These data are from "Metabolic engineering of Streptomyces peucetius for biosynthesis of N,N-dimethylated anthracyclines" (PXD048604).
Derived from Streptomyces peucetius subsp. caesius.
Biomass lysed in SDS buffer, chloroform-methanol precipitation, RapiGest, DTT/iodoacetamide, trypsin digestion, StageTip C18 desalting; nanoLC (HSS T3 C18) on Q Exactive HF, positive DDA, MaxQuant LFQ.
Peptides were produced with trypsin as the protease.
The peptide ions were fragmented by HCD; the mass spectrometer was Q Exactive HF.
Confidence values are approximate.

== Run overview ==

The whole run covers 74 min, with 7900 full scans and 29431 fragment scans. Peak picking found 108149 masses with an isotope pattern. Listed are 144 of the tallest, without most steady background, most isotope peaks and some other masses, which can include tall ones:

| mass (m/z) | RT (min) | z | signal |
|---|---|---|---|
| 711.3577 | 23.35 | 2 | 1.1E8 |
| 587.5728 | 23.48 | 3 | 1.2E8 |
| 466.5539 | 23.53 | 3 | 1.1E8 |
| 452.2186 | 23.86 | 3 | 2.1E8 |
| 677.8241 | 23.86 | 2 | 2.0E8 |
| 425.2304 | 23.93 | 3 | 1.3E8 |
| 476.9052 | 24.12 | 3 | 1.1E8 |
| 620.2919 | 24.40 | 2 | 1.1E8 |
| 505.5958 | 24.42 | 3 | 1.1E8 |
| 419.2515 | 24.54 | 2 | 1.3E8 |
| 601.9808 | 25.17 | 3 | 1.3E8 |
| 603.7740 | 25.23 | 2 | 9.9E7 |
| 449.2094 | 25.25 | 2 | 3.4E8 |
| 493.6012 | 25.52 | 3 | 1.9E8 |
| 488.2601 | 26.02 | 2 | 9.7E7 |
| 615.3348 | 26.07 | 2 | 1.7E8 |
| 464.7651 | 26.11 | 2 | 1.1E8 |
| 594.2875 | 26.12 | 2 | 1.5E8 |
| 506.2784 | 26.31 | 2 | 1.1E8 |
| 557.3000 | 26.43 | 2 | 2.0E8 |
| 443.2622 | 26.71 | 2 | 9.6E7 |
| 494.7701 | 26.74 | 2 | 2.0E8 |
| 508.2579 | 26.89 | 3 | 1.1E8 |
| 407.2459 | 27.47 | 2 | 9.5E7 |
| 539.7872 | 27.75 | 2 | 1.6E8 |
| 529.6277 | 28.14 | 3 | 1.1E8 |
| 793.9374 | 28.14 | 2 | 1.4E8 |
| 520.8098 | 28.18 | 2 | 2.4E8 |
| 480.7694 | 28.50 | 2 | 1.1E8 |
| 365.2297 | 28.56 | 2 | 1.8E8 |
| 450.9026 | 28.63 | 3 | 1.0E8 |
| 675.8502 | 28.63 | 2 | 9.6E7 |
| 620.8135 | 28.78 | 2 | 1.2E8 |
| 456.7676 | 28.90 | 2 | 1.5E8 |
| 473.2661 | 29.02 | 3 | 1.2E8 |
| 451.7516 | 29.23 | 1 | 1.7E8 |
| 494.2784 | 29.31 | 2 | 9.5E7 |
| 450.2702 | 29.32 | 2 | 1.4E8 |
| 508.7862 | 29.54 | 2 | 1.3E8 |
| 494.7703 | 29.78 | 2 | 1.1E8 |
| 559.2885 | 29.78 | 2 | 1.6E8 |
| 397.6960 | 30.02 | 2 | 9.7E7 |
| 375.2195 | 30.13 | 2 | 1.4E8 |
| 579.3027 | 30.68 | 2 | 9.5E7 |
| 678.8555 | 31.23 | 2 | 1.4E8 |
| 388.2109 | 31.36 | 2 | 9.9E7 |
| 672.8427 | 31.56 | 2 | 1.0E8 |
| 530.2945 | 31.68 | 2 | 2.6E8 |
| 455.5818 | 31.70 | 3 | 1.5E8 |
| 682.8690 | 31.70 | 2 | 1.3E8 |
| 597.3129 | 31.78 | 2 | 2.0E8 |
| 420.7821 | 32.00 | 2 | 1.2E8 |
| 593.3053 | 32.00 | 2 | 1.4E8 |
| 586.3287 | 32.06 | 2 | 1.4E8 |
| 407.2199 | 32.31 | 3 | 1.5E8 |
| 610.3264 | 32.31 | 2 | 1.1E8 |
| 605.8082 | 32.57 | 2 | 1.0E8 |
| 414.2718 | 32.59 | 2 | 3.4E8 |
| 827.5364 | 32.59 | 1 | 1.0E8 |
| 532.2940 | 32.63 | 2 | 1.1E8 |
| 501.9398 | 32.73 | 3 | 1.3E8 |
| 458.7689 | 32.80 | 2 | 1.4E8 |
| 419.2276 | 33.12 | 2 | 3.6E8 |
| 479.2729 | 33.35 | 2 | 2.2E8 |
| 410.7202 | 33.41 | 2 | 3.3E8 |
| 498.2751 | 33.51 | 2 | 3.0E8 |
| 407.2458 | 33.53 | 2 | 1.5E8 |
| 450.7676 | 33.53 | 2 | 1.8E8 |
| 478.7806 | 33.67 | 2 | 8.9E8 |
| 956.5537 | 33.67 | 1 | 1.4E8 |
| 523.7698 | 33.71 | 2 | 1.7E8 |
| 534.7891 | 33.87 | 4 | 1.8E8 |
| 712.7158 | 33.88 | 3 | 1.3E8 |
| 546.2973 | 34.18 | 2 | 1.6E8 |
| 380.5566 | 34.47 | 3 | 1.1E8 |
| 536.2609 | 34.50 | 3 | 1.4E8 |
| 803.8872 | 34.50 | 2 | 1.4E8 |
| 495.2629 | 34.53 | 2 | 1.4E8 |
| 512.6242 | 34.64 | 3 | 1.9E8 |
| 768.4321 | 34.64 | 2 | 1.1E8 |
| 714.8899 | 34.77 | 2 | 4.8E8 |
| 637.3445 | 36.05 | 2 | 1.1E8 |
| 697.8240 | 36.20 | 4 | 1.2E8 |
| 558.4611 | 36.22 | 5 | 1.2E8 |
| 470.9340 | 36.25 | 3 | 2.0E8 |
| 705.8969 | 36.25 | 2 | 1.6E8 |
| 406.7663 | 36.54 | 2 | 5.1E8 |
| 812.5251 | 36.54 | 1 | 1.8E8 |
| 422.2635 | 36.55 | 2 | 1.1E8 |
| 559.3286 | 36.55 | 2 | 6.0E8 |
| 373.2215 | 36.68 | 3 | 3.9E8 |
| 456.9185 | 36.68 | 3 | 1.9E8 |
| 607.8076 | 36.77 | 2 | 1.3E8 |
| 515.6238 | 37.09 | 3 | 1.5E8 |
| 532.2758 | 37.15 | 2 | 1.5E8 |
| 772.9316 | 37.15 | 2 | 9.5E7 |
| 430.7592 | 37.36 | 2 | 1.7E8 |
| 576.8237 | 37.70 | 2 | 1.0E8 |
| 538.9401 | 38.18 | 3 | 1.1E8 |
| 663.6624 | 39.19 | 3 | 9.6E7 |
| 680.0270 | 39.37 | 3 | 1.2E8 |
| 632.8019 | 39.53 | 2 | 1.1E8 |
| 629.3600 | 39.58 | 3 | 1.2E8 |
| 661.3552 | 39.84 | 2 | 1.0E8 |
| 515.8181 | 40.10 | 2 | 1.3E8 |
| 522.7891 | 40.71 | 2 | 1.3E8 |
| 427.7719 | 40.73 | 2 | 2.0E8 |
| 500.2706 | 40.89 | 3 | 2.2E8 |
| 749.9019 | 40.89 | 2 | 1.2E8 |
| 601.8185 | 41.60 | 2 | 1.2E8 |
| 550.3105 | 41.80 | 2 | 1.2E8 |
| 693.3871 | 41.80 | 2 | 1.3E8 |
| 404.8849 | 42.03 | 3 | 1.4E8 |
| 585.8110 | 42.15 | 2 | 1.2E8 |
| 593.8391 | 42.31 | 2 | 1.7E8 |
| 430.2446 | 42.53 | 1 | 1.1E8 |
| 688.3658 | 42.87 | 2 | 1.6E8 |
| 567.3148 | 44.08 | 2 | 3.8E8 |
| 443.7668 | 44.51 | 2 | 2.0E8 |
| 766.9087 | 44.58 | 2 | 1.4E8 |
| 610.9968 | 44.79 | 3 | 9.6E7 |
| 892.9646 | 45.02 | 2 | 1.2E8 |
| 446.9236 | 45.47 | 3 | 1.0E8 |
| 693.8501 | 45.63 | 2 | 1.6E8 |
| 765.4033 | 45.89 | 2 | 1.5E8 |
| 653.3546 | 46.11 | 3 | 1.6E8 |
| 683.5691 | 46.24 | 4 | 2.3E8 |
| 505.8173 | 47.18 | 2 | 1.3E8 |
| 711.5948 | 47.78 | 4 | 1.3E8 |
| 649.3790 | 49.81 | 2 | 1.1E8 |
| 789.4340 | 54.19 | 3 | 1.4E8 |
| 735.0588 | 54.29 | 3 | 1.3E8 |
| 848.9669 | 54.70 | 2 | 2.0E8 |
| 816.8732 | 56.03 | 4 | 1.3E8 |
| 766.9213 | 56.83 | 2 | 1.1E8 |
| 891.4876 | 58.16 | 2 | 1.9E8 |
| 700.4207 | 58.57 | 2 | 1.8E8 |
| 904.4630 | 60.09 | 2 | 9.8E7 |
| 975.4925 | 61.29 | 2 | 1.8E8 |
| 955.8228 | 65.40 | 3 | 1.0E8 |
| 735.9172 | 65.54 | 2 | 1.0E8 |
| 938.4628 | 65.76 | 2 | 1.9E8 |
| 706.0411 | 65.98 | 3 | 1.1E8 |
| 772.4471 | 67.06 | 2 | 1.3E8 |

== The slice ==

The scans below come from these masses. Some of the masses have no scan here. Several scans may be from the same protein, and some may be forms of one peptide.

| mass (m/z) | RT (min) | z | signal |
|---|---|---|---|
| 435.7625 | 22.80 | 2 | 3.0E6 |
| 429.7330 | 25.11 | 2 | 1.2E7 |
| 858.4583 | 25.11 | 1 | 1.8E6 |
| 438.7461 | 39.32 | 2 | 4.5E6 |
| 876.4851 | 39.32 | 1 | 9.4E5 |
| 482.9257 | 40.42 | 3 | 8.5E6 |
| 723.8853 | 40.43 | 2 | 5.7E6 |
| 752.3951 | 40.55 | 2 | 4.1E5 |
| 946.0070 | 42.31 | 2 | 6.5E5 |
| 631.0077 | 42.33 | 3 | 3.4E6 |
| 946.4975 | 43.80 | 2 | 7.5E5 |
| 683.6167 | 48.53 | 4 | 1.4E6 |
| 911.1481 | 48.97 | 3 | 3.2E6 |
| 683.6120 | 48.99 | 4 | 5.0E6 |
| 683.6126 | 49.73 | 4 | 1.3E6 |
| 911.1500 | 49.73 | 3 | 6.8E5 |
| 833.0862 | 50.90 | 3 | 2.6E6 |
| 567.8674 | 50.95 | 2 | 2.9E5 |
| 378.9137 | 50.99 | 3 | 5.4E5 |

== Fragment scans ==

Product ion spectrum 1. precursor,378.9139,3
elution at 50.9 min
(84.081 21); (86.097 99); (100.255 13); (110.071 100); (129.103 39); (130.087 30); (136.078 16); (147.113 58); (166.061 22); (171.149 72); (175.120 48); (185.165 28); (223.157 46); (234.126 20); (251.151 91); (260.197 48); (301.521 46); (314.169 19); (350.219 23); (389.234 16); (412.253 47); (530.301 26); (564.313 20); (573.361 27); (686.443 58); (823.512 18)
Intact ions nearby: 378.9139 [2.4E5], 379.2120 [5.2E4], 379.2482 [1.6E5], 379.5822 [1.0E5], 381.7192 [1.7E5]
Suggested sequence: VVLHLALELK
Chance of being right: 99%
Source protein: Probable acetyl-CoA acetyltransferase (OGH68_25190, A0ABY6IBR1)
Labelled peaks: [(110.071, "imm. H"), (86.097, "imm. L/I"), (251.151, "LH internal"), (171.149, "a2+"), (686.443, "y6+"), (147.113, "y1+"), (260.197, "y2+"), (412.253, "y7++"), (223.157, "LH-CO internal"), (129.103, "y1-H2O+"), (130.087, "y1-NH3+"), (573.361, "y5+"), (350.219, "VLH internal"), (84.081, "imm. K-NH3"), (314.169, "ALE internal"), (823.512, "y7+"), (389.234, "y3+")]

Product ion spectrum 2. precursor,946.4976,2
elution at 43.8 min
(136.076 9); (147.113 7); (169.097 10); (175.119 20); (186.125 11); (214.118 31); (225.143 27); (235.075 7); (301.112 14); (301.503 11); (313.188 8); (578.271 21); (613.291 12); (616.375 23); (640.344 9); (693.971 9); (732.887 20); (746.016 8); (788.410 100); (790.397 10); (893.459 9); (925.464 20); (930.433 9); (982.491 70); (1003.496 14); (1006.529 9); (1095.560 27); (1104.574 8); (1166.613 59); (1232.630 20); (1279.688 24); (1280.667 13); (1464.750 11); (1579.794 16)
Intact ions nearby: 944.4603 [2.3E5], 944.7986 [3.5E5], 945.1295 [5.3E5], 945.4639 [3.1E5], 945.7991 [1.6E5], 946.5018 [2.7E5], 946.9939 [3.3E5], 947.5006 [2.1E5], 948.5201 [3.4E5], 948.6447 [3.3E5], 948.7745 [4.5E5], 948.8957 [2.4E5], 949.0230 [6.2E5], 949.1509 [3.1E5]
Suggested sequence: VNVN(+0.98)GGAIALGHPIGMSGAR
Chance of being right: 99%
Source protein: Probable acetyl-CoA acetyltransferase (OGH68_25190, A0ABY6IBR1)
Labelled peaks: [(788.410, "y8+"), (982.491, "y10+"), (1166.613, "y12+"), (214.118, "b2+"), (1095.560, "y11+"), (1279.688, "y13+"), (578.271, "y6+"), (732.887, "y16++"), (175.119, "y1+"), (925.464, "y9+"), (1579.794, "y17+"), (301.112, "N(+0.98)GGA internal"), (613.291, "b7+"), (1464.750, "y16+"), (186.125, "a2+"), (790.397, "y17++"), (893.459, "b10-NH3+"), (640.344, "y13++"), (1104.574, "b12+"), (313.188, "b3+")]

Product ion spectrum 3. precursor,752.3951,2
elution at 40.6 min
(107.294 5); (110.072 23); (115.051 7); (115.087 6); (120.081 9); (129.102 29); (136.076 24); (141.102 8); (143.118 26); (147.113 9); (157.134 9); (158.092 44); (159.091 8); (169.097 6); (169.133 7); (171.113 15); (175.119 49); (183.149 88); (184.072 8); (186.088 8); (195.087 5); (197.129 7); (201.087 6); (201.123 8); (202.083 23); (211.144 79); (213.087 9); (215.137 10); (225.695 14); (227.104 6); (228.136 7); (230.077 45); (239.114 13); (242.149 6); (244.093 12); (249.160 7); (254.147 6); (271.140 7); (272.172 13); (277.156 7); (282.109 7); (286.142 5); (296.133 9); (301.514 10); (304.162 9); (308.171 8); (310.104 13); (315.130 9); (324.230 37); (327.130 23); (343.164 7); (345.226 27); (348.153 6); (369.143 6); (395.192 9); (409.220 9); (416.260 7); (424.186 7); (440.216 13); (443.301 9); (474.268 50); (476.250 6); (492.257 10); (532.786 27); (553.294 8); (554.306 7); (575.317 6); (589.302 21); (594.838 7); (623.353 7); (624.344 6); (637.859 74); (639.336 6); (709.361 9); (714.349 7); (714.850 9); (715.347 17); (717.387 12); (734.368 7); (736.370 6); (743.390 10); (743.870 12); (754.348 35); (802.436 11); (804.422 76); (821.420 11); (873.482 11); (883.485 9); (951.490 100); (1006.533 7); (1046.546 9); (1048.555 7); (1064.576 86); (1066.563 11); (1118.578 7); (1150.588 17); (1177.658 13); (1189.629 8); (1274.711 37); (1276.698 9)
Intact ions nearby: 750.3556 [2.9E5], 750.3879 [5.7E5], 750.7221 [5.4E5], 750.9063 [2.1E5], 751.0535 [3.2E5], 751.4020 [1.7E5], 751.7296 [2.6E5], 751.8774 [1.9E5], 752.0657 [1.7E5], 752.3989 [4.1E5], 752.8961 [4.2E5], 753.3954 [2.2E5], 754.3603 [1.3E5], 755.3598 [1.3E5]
Suggested sequence: (+57.02)-GDPILFSKDEGIR
Chance of being right: 85%
Source protein: Probable acetyl-CoA acetyltransferase (OGH68_25190, A0ABY6IBR1)
Labelled peaks: [(951.490, "y8+"), (183.149, "PI-CO internal"), (1064.576, "y9+"), (211.144, "PI internal"), (804.422, "y7+"), (637.859, "y11++"), (474.268, "y4+"), (175.119, "y1+"), (230.077, "b2+"), (158.092, "y1-NH3+"), (1274.711, "y11+"), (324.230, "PIL internal"), (532.786, "y9++"), (345.226, "y3+"), (143.118, "GI-CO internal"), (327.130, "b3+"), (202.083, "a2+"), (171.113, "GI internal"), (440.216, "b4+"), (1177.658, "y10+"), (717.387, "y6+"), (743.390, "precursor-H2O++"), (213.087, "DP internal"), (120.081, "imm. F"), (553.294, "b5+"), (115.051, "b1+"), (476.250, "y8++")]

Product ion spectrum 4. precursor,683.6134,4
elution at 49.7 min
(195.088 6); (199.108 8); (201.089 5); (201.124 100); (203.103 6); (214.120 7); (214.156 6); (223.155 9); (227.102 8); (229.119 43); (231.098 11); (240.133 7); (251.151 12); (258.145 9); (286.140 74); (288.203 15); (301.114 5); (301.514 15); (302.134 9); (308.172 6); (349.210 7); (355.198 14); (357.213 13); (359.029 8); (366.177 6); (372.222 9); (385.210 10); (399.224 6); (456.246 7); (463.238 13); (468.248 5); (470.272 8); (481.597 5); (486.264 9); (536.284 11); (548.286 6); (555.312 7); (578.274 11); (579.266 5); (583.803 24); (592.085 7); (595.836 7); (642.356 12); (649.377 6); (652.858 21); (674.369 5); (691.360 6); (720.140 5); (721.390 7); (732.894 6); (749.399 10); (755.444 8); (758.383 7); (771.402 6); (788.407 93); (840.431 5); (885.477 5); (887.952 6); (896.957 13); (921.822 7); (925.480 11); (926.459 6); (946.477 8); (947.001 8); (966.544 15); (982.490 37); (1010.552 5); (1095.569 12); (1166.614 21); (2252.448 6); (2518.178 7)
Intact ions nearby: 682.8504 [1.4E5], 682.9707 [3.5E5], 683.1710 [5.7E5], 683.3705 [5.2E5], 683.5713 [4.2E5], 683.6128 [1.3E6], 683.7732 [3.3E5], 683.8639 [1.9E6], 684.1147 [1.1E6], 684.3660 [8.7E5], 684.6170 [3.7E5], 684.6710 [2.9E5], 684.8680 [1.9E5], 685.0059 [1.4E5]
Relative to scan 2, the neutral mass is about 839.44 Da heavier. Shared peaks include scan 2's y6+, y8+, y9+, y10+, y11+, y12+ and y16++.
Suggested sequence: DLGVTPEKVNVN(+0.98)GGAIALGHPIGMSGAR
Chance of being right: 85%
Close rivals: DLGVTPEKVN(+0.98)VNGGAIALGHPIGMSGAR (confidence 15%)
Same sequence; the site is what is uncertain.
Source protein: Probable acetyl-CoA acetyltransferase (OGH68_25190, A0ABY6IBR1)
Labelled peaks, taking the likeliest candidate: [(201.124, "a2+"), (788.407, "y8+"), (286.140, "b3+"), (229.119, "b2+"), (982.490, "y10+"), (583.803, "y12++"), (1166.614, "y12+"), (355.198, "PEK internal"), (357.213, "a4+"), (896.957, "y19++"), (463.238, "y9++"), (1095.569, "y11+"), (925.480, "y9+"), (578.274, "y6+"), (385.210, "b4+"), (749.399, "y23+++"), (258.145, "a3+"), (486.264, "b5+"), (199.108, "TP internal"), (946.477, "y20++"), (227.102, "PE internal"), (214.120, "VN internal"), (456.246, "TPEK internal"), (308.172, "LGH internal"), (732.894, "y16++"), (548.286, "y11++"), (691.360, "y7+"), (195.088, "GH internal"), (887.952, "y19-H2O++"), (840.431, "b8+"), (1010.552, "y21++"), (468.248, "b5-H2O+"), (301.114, "N(+0.98)GGA internal")]

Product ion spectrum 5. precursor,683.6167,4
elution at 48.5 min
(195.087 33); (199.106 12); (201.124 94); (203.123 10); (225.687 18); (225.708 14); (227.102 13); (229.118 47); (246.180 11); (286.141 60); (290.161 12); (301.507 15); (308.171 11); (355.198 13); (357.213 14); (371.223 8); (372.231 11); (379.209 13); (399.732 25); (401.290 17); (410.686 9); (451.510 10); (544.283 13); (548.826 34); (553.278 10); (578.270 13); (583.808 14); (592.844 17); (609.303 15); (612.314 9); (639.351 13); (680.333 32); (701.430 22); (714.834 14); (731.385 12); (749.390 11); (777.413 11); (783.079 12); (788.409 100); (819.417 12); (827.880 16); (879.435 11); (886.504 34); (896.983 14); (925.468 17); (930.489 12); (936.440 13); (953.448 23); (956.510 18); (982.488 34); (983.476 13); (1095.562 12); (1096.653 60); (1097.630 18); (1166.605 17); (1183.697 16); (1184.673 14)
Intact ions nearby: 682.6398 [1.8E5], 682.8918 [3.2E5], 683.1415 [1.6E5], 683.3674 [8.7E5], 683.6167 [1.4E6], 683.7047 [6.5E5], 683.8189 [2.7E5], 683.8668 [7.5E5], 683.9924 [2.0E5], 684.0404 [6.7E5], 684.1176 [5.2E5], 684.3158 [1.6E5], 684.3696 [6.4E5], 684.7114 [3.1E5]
Suggested sequence: DLGVTPEKVNVNGGAIALGHPIGMSGAR at M+1
Chance of being right: 85%
Source protein: Probable acetyl-CoA acetyltransferase (OGH68_25190, A0ABY6IBR1)
Labelled peaks: [(788.409, "y8+"), (201.124, "a2+"), (286.141, "b3+"), (229.118, "b2+"), (982.488, "y10+"), (1166.605, "y12+"), (925.468, "y9+"), (583.808, "y12++"), (357.213, "EKV internal"), (578.270, "y6+"), (355.198, "PEK internal"), (379.209, "ALGH internal"), (1095.562, "y11+"), (308.171, "LGH internal")]

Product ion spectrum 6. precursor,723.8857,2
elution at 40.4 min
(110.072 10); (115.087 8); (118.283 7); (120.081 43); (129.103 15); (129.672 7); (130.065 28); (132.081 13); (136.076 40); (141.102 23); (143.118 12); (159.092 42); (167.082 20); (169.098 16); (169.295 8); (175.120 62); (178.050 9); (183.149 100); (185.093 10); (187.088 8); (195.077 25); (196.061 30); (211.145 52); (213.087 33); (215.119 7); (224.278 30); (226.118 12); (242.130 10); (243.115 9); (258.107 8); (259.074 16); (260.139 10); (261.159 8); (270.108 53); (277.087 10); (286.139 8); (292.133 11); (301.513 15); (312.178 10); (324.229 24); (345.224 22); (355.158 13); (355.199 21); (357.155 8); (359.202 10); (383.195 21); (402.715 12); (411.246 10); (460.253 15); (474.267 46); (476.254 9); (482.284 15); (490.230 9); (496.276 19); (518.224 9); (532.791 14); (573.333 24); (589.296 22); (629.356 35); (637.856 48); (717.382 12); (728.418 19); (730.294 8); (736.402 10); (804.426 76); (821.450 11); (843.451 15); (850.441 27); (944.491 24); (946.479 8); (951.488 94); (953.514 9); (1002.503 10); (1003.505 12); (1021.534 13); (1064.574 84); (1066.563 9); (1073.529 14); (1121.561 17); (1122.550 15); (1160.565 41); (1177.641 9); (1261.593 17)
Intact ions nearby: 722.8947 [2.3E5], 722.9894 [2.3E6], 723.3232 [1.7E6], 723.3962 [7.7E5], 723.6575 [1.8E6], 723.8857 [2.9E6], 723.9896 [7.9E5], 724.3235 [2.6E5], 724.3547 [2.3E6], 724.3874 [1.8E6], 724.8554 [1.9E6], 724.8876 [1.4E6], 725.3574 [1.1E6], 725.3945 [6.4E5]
Against scan 3, the neutral mass is about 57.02 Da lighter. Recurring here: scan 3's y6+, y7+, y8+, y8++, y9+, y9++, y10+ and y11++. Shifted by that mass: that scan's b3+ to 270.108, b4+ to 383.195, b5+ to 496.276.
Suggested sequence: GDPILFSKDEGIR
Chance of being right: 99%
Source protein: Probable acetyl-CoA acetyltransferase (OGH68_25190, A0ABY6IBR1)
Labelled peaks: [(951.488, "y8+"), (1064.574, "y9+"), (804.426, "y7+"), (175.120, "y1+"), (270.108, "b3+"), (637.856, "y11++"), (474.267, "y4+"), (120.081, "imm. F"), (629.356, "y11-NH3++"), (324.229, "PIL internal"), (345.224, "y3+"), (589.296, "y5+"), (383.195, "b4+"), (355.199, "a4+"), (496.276, "b5+"), (532.791, "y9++"), (717.382, "y6+"), (402.715, "y7++"), (359.202, "y6++"), (1177.641, "y10+"), (476.254, "y8++")]

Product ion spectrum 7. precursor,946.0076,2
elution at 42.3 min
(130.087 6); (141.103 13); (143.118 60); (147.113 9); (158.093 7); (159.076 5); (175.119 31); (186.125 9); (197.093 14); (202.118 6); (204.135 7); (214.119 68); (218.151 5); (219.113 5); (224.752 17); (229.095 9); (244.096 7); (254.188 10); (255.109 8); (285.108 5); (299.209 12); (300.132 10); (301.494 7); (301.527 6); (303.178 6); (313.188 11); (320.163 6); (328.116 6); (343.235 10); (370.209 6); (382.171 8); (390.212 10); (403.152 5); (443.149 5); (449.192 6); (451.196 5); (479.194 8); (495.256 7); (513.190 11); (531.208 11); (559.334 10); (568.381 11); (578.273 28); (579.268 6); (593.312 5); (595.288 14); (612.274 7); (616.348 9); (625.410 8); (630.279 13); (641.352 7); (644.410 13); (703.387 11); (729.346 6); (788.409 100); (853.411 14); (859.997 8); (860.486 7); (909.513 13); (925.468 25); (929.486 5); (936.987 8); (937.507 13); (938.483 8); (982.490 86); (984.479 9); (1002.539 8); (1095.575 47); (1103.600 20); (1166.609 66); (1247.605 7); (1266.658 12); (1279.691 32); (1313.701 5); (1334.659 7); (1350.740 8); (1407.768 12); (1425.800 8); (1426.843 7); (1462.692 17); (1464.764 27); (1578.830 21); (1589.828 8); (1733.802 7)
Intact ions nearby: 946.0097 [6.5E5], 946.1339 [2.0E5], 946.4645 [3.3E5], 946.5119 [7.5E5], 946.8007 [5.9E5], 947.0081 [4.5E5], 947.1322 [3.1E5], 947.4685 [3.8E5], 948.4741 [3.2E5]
Relative to scan 2, the neutral mass is about 0.98 Da lighter. The peaks in common include that scan's y6+, y8+, y9+, y10+, y11+, y12+, y13+ and y16+. Shifted by that mass: scan 2's b12+ to 1103.600, y17+ to 1578.830.
Suggested sequence: VNVNGGAIALGHPIGMSGAR
Chance of being right: 99%
Source protein: Probable acetyl-CoA acetyltransferase (OGH68_25190, A0ABY6IBR1)
Labelled peaks: [(788.409, "y8+"), (982.490, "y10+"), (214.119, "b2+"), (1166.609, "y12+"), (1095.575, "y11+"), (1279.691, "y13+"), (175.119, "y1+"), (578.273, "y6+"), (1464.764, "y16+"), (925.468, "y9+"), (1578.830, "y17+"), (1103.600, "b12+"), (197.093, "b2-NH3+"), (595.288, "b7-NH3+"), (909.513, "b10+"), (1407.768, "y15+"), (313.188, "b3+"), (390.212, "y4+"), (300.132, "NGGA internal"), (229.095, "NGG internal"), (186.125, "a2+"), (1350.740, "y14+"), (936.987, "precursor-H2O++"), (158.093, "y1-NH3+"), (303.178, "y3+")]

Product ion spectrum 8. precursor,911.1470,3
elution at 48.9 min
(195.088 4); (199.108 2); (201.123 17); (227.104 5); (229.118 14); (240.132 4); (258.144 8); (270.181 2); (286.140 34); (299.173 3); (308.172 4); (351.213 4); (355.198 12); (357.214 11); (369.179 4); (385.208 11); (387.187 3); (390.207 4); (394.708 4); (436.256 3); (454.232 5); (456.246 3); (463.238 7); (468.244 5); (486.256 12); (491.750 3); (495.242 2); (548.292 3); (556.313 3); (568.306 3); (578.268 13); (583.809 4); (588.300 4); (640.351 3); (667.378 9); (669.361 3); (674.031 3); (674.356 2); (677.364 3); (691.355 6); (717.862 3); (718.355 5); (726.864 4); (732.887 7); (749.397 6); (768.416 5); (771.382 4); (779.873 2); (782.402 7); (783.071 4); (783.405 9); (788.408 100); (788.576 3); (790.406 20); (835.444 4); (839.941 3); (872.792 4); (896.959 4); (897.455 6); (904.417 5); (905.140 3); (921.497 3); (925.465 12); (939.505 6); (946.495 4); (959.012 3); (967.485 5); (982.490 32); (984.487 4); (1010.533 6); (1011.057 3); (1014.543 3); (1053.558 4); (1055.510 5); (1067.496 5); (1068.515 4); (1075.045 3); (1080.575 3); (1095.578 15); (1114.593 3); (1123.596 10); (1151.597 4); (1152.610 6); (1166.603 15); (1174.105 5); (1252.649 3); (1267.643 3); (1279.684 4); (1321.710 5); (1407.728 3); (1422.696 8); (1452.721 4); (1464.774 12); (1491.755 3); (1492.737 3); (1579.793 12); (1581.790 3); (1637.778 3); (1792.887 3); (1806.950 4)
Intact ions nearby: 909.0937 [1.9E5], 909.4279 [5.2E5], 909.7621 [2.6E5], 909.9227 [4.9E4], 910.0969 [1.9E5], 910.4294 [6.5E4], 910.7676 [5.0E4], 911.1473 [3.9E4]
Same neutral mass as scan 4, at another charge. Shared peaks include that scan's y11+, y11++, y12+, y12++, y16++, y19++, y20++ and y21++.
Suggested sequence: DLGVTPEKVNVN(+0.98)GGAIALGHPIGMSGAR
Chance of being right: 99%
Source protein: Probable acetyl-CoA acetyltransferase (OGH68_25190, A0ABY6IBR1)
Labelled peaks: [(788.408, "y8+"), (286.140, "b3+"), (982.490, "y10+"), (790.406, "y17++"), (201.123, "a2+"), (1095.578, "y11+"), (1166.603, "y12+"), (229.118, "b2+"), (578.268, "y6+"), (486.256, "b5+"), (355.198, "PEK internal"), (925.465, "y9+"), (1464.774, "y16+"), (1579.793, "y17+"), (385.208, "b4+"), (357.214, "a4+"), (1123.596, "y23++"), (783.405, "b16++"), (667.378, "PEKVNV internal"), (258.144, "a3+"), (732.887, "y16++"), (463.238, "y9++"), (691.355, "y7+"), (1152.610, "b11+"), (939.505, "b9+"), (1010.533, "y21++"), (897.455, "y19++ M+1"), (468.244, "b5-H2O+"), (227.104, "PE internal"), (454.232, "y9-H2O++"), (1174.105, "y24++"), (718.355, "b15-NH3++"), (1452.721, "b15+"), (1279.684, "y13+"), (583.809, "y12++"), (1053.558, "b10+"), (896.959, "y19++"), (1806.950, "b19+"), (195.088, "GH internal"), (771.382, "y8-NH3+"), (394.708, "y8++"), (726.864, "b15++"), (390.207, "y4+"), (308.172, "LGH internal"), (946.495, "y20++"), (548.292, "y11++"), (640.351, "y13++"), (905.140, "precursor-H2O+++"), (839.941, "y18++"), (1267.643, "b12+"), (921.497, "b9-H2O+"), (1792.887, "y19+"), (568.306, "b11-NH3++"), (456.246, "TPEK internal"), (717.862, "b15-H2O++"), (1075.045, "y22++"), (1407.728, "y15+"), (491.750, "y10++"), (299.173, "GGAI internal"), (1114.593, "y23-H2O++"), (199.108, "TP internal"), (270.181, "LGV internal")]

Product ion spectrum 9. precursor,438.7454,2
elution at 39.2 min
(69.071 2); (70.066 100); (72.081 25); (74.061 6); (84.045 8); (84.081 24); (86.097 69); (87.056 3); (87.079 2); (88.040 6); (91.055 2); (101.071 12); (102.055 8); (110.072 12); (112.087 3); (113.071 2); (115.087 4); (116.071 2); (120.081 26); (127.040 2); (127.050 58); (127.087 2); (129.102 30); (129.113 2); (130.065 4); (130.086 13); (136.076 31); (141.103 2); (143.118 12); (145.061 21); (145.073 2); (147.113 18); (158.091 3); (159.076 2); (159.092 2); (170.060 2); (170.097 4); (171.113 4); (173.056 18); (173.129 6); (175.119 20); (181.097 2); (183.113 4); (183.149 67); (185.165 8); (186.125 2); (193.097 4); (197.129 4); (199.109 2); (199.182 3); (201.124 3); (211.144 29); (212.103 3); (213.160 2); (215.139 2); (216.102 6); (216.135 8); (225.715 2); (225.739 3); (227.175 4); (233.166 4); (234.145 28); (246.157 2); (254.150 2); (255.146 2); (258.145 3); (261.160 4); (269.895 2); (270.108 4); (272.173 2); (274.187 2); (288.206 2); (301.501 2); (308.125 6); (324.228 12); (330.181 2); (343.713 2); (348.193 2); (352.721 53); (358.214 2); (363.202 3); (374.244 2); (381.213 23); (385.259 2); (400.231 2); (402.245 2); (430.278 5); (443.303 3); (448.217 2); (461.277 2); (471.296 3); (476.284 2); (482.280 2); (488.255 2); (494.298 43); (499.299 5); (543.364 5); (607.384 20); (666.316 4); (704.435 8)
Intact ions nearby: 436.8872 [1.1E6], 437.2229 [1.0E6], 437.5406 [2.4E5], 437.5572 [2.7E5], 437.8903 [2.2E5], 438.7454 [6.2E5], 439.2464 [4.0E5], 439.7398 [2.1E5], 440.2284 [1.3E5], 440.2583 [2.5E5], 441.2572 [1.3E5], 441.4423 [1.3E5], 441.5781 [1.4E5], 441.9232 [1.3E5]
Against scan 6, the neutral mass is about 570.28 Da lighter. The peaks in common include that scan's b3+. Shifted by that mass, divided by the ion's charge: scan 6's y7+ to 234.145 (y2+ here), y8+ to 381.213 (y3+ here), y9+ to 494.298 (y4+ here), y11++ to 352.721 (y6++ here).
Suggested sequence: GDPILFSK
Chance of being right: 99%
Source protein: Probable acetyl-CoA acetyltransferase (OGH68_25190, A0ABY6IBR1)
Labelled peaks: [(70.066, "imm. P"), (86.097, "imm. L/I"), (183.149, "PI-CO internal"), (352.721, "y6++"), (494.298, "y4+"), (129.102, "y1-H2O+"), (211.144, "PI internal"), (234.145, "y2+"), (120.081, "imm. F"), (84.081, "imm. K-NH3"), (381.213, "y3+"), (145.061, "a2+"), (607.384, "y5+"), (173.056, "b2+"), (147.113, "y1+"), (130.086, "y1-NH3+"), (324.228, "PIL internal"), (704.435, "y6+"), (216.135, "y2-H2O+"), (88.040, "imm. D"), (227.175, "IL internal"), (233.166, "LF-CO internal"), (261.160, "LF internal"), (270.108, "b3+"), (471.296, "PILF internal"), (363.202, "y3-H2O+"), (199.182, "IL-CO internal"), (348.193, "LFS internal"), (476.284, "y4-H2O+"), (343.713, "y6-H2O++"), (374.244, "ILF internal"), (461.277, "ILFS internal"), (330.181, "LFS-H2O internal")]

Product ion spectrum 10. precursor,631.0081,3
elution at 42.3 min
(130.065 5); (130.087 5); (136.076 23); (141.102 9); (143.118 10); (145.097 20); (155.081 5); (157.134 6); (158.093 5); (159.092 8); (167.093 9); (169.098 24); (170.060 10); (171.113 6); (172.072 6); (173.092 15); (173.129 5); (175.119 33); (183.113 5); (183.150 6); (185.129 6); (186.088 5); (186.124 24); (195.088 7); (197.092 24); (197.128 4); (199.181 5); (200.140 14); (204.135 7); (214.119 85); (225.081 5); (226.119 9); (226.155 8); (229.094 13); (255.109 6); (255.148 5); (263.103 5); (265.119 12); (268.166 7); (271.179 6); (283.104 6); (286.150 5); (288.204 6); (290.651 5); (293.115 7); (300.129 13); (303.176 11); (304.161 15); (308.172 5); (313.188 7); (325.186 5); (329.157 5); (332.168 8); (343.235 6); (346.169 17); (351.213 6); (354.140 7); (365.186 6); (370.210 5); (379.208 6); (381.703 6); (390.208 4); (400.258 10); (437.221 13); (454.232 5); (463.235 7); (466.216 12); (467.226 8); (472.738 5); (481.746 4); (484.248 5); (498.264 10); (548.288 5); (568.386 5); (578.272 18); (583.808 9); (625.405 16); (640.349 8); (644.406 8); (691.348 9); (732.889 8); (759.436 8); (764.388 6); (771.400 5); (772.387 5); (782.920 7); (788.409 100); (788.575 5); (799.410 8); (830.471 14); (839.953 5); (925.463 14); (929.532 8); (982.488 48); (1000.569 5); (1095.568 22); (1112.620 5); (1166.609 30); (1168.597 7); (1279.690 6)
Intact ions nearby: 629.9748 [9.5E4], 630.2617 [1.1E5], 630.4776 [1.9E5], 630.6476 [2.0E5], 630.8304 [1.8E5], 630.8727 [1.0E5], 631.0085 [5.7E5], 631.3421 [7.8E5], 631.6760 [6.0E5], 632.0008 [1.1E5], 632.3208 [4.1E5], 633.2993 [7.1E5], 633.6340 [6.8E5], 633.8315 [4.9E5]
Same neutral mass as scan 7, in a different charge state and at about the same time. Shared peaks include that scan's y4+, y6+, y8+, y9+, y10+, y11+, y12+ and y13+.
Suggested sequence: VNVNGGAIALGHPIGMSGAR
Chance of being right: 99%
Source protein: Probable acetyl-CoA acetyltransferase (OGH68_25190, A0ABY6IBR1)
Labelled peaks: [(788.409, "y8+"), (214.119, "b2+"), (982.488, "y10+"), (175.119, "y1+"), (1166.609, "y12+"), (197.092, "b2-NH3+"), (186.124, "a2+"), (1095.568, "y11+"), (578.272, "y6+"), (925.463, "y9+"), (229.094, "NGG internal"), (300.129, "NGGA internal"), (303.176, "y3+"), (143.118, "LG-CO internal"), (583.808, "y12++"), (691.348, "y7+"), (167.093, "GH-CO internal"), (732.889, "y16++"), (467.226, "b5-NH3+"), (640.349, "y13++"), (313.188, "b3+"), (195.088, "GH internal"), (268.166, "PIG internal"), (463.235, "y9++"), (157.134, "AI-CO internal"), (171.113, "LG internal"), (379.208, "ALGH internal"), (1279.690, "y13+"), (172.072, "NG internal"), (185.129, "AI internal"), (308.172, "LGH internal"), (158.093, "y1-NH3+"), (548.288, "y11++"), (484.248, "b5+"), (286.150, "y3-NH3+"), (454.232, "y9-H2O++"), (186.088, "GGA internal"), (390.208, "y4+")]

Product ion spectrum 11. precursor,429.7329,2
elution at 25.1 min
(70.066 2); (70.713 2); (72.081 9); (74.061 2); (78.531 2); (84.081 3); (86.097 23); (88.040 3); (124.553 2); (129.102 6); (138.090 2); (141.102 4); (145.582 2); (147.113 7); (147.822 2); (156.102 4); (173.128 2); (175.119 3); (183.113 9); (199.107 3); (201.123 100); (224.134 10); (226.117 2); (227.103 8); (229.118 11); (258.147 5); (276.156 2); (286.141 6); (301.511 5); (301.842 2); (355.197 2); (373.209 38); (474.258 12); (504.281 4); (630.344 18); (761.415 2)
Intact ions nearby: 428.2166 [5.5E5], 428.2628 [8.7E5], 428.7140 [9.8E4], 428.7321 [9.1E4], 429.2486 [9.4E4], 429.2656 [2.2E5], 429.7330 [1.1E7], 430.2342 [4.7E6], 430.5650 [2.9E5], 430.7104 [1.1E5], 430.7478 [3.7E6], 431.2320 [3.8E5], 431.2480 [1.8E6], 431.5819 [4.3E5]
Suggested sequence: DLGVTPEK
Chance of being right: 99%
Source protein: Probable acetyl-CoA acetyltransferase (OGH68_25190, A0ABY6IBR1)
Labelled peaks: [(201.123, "a2+"), (373.209, "y3+"), (86.097, "imm. L/I"), (630.344, "y6+"), (474.258, "y4+"), (229.118, "b2+"), (72.081, "imm. V"), (227.103, "PE internal"), (147.113, "y1+"), (129.102, "y1-H2O+"), (286.141, "b3+"), (258.147, "a3+"), (88.040, "a1+"), (199.107, "TP internal"), (84.081, "imm. K-NH3"), (276.156, "y2+"), (70.066, "imm. P"), (74.061, "imm. T"), (355.197, "y3-H2O+")]

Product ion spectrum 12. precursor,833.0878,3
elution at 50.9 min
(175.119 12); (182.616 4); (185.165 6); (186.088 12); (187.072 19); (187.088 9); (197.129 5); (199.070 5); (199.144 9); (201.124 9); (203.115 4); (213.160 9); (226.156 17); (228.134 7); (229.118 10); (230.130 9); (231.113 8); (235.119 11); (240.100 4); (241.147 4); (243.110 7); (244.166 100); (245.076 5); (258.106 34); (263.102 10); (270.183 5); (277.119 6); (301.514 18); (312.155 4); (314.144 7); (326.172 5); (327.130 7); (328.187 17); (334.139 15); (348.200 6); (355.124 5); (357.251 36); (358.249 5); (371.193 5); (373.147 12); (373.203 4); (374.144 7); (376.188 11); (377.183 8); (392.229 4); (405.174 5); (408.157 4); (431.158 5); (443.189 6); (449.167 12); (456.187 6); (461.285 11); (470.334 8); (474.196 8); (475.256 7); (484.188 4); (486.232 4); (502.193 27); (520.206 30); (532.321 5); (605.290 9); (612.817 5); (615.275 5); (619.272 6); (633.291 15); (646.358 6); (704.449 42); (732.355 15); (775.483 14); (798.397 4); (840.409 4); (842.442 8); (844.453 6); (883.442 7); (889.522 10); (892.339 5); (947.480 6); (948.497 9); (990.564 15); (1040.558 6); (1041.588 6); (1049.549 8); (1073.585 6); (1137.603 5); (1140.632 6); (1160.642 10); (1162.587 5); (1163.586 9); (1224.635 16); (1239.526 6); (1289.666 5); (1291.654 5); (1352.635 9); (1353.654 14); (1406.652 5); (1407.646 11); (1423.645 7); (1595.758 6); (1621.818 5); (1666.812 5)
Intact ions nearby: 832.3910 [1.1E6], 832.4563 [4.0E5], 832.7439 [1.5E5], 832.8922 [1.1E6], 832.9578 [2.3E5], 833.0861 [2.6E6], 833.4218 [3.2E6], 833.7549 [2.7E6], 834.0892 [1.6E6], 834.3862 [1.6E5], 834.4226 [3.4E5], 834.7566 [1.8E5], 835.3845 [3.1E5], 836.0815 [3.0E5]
Suggested sequence: AGEFDIVVAGGQESM(+15.99)TNAPHLLPK
Chance of being right: 99%
Source protein: Probable acetyl-CoA acetyltransferase (OGH68_25190, A0ABY6IBR1)
Labelled peaks: [(244.166, "y2+"), (704.449, "y6+"), (357.251, "y3+"), (258.106, "b3+"), (520.206, "b5+"), (502.193, "b5-H2O+"), (187.072, "GE internal"), (226.156, "y2-H2O+"), (328.187, "DIV internal"), (1224.635, "y11+"), (990.564, "y9+"), (732.355, "b7+"), (334.139, "GEF internal"), (633.291, "b6+"), (775.483, "y7+"), (449.167, "GEFD internal"), (186.088, "GQ internal"), (376.188, "FDI internal"), (461.285, "PHLL internal"), (235.119, "PH internal"), (263.102, "FD internal"), (889.522, "y8+"), (1160.642, "y11-CH4SO+"), (229.118, "DI internal"), (199.144, "VV internal"), (605.290, "a6+"), (201.124, "DI-CO internal"), (213.160, "IV internal"), (470.334, "y4+"), (377.183, "a4+"), (314.144, "AGGQ internal"), (243.110, "GGQ internal"), (883.442, "y17++"), (475.256, "FDIV internal"), (228.134, "VAG internal"), (348.200, "PHL internal"), (185.165, "IV-CO internal"), (1595.758, "y15+"), (277.119, "EF internal"), (612.817, "y11++"), (615.275, "b6-H2O+"), (405.174, "b4+"), (1137.603, "y10+"), (270.183, "VVA internal"), (1666.812, "y16+"), (240.100, "b3-H2O+"), (798.397, "y15++")]

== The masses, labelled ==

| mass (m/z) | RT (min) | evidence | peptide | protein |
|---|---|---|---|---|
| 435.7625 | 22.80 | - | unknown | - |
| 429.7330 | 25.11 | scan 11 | DLGVTPEK | Probable acetyl-CoA acetyltransferase (A0ABY6IBR1) |
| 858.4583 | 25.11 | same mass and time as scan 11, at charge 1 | DLGVTPEK | Probable acetyl-CoA acetyltransferase (A0ABY6IBR1) |
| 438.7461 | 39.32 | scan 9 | GDPILFSK | Probable acetyl-CoA acetyltransferase (A0ABY6IBR1) |
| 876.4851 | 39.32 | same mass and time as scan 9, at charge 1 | GDPILFSK | Probable acetyl-CoA acetyltransferase (A0ABY6IBR1) |
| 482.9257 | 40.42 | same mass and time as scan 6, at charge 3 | GDPILFSKDEGIR | Probable acetyl-CoA acetyltransferase (A0ABY6IBR1) |
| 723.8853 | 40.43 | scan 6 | GDPILFSKDEGIR | Probable acetyl-CoA acetyltransferase (A0ABY6IBR1) |
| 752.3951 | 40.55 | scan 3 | (+57.02)-GDPILFSKDEGIR | Probable acetyl-CoA acetyltransferase (A0ABY6IBR1) |
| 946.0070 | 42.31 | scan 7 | VNVNGGAIALGHPIGMSGAR | Probable acetyl-CoA acetyltransferase (A0ABY6IBR1) |
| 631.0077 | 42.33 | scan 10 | VNVNGGAIALGHPIGMSGAR | Probable acetyl-CoA acetyltransferase (A0ABY6IBR1) |
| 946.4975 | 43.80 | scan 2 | VNVN(+0.98)GGAIALGHPIGMSGAR | Probable acetyl-CoA acetyltransferase (A0ABY6IBR1) |
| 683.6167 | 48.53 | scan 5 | DLGVTPEKVNVNGGAIALGHPIGMSGAR at M+1 | Probable acetyl-CoA acetyltransferase (A0ABY6IBR1) |
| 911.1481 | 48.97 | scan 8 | DLGVTPEKVNVN(+0.98)GGAIALGHPIGMSGAR | Probable acetyl-CoA acetyltransferase (A0ABY6IBR1) |
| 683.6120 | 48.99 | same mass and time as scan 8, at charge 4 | DLGVTPEKVNVN(+0.98)GGAIALGHPIGMSGAR | Probable acetyl-CoA acetyltransferase (A0ABY6IBR1) |
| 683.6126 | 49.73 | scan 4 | DLGVTPEKVNVN(+0.98)GGAIALGHPIGMSGAR (site uncertain) | Probable acetyl-CoA acetyltransferase (A0ABY6IBR1) |
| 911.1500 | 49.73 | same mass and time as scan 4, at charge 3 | DLGVTPEKVNVN(+0.98)GGAIALGHPIGMSGAR (site uncertain) | Probable acetyl-CoA acetyltransferase (A0ABY6IBR1) |
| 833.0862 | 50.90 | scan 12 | AGEFDIVVAGGQESM(+15.99)TNAPHLLPK | Probable acetyl-CoA acetyltransferase (A0ABY6IBR1) |
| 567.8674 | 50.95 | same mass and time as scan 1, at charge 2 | VVLHLALELK | Probable acetyl-CoA acetyltransferase (A0ABY6IBR1) |
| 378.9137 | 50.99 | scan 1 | VVLHLALELK | Probable acetyl-CoA acetyltransferase (A0ABY6IBR1) |

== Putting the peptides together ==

- Scans 1, 2, 3, 4, 5, 6, 7, 8, 9, 10, 11 and 12: 7 peptides of Probable acetyl-CoA acetyltransferase (OGH68_25190, A0ABY6IBR1). These scans cover residues 109-132, 214-226 and 335-372 of its 400 residues.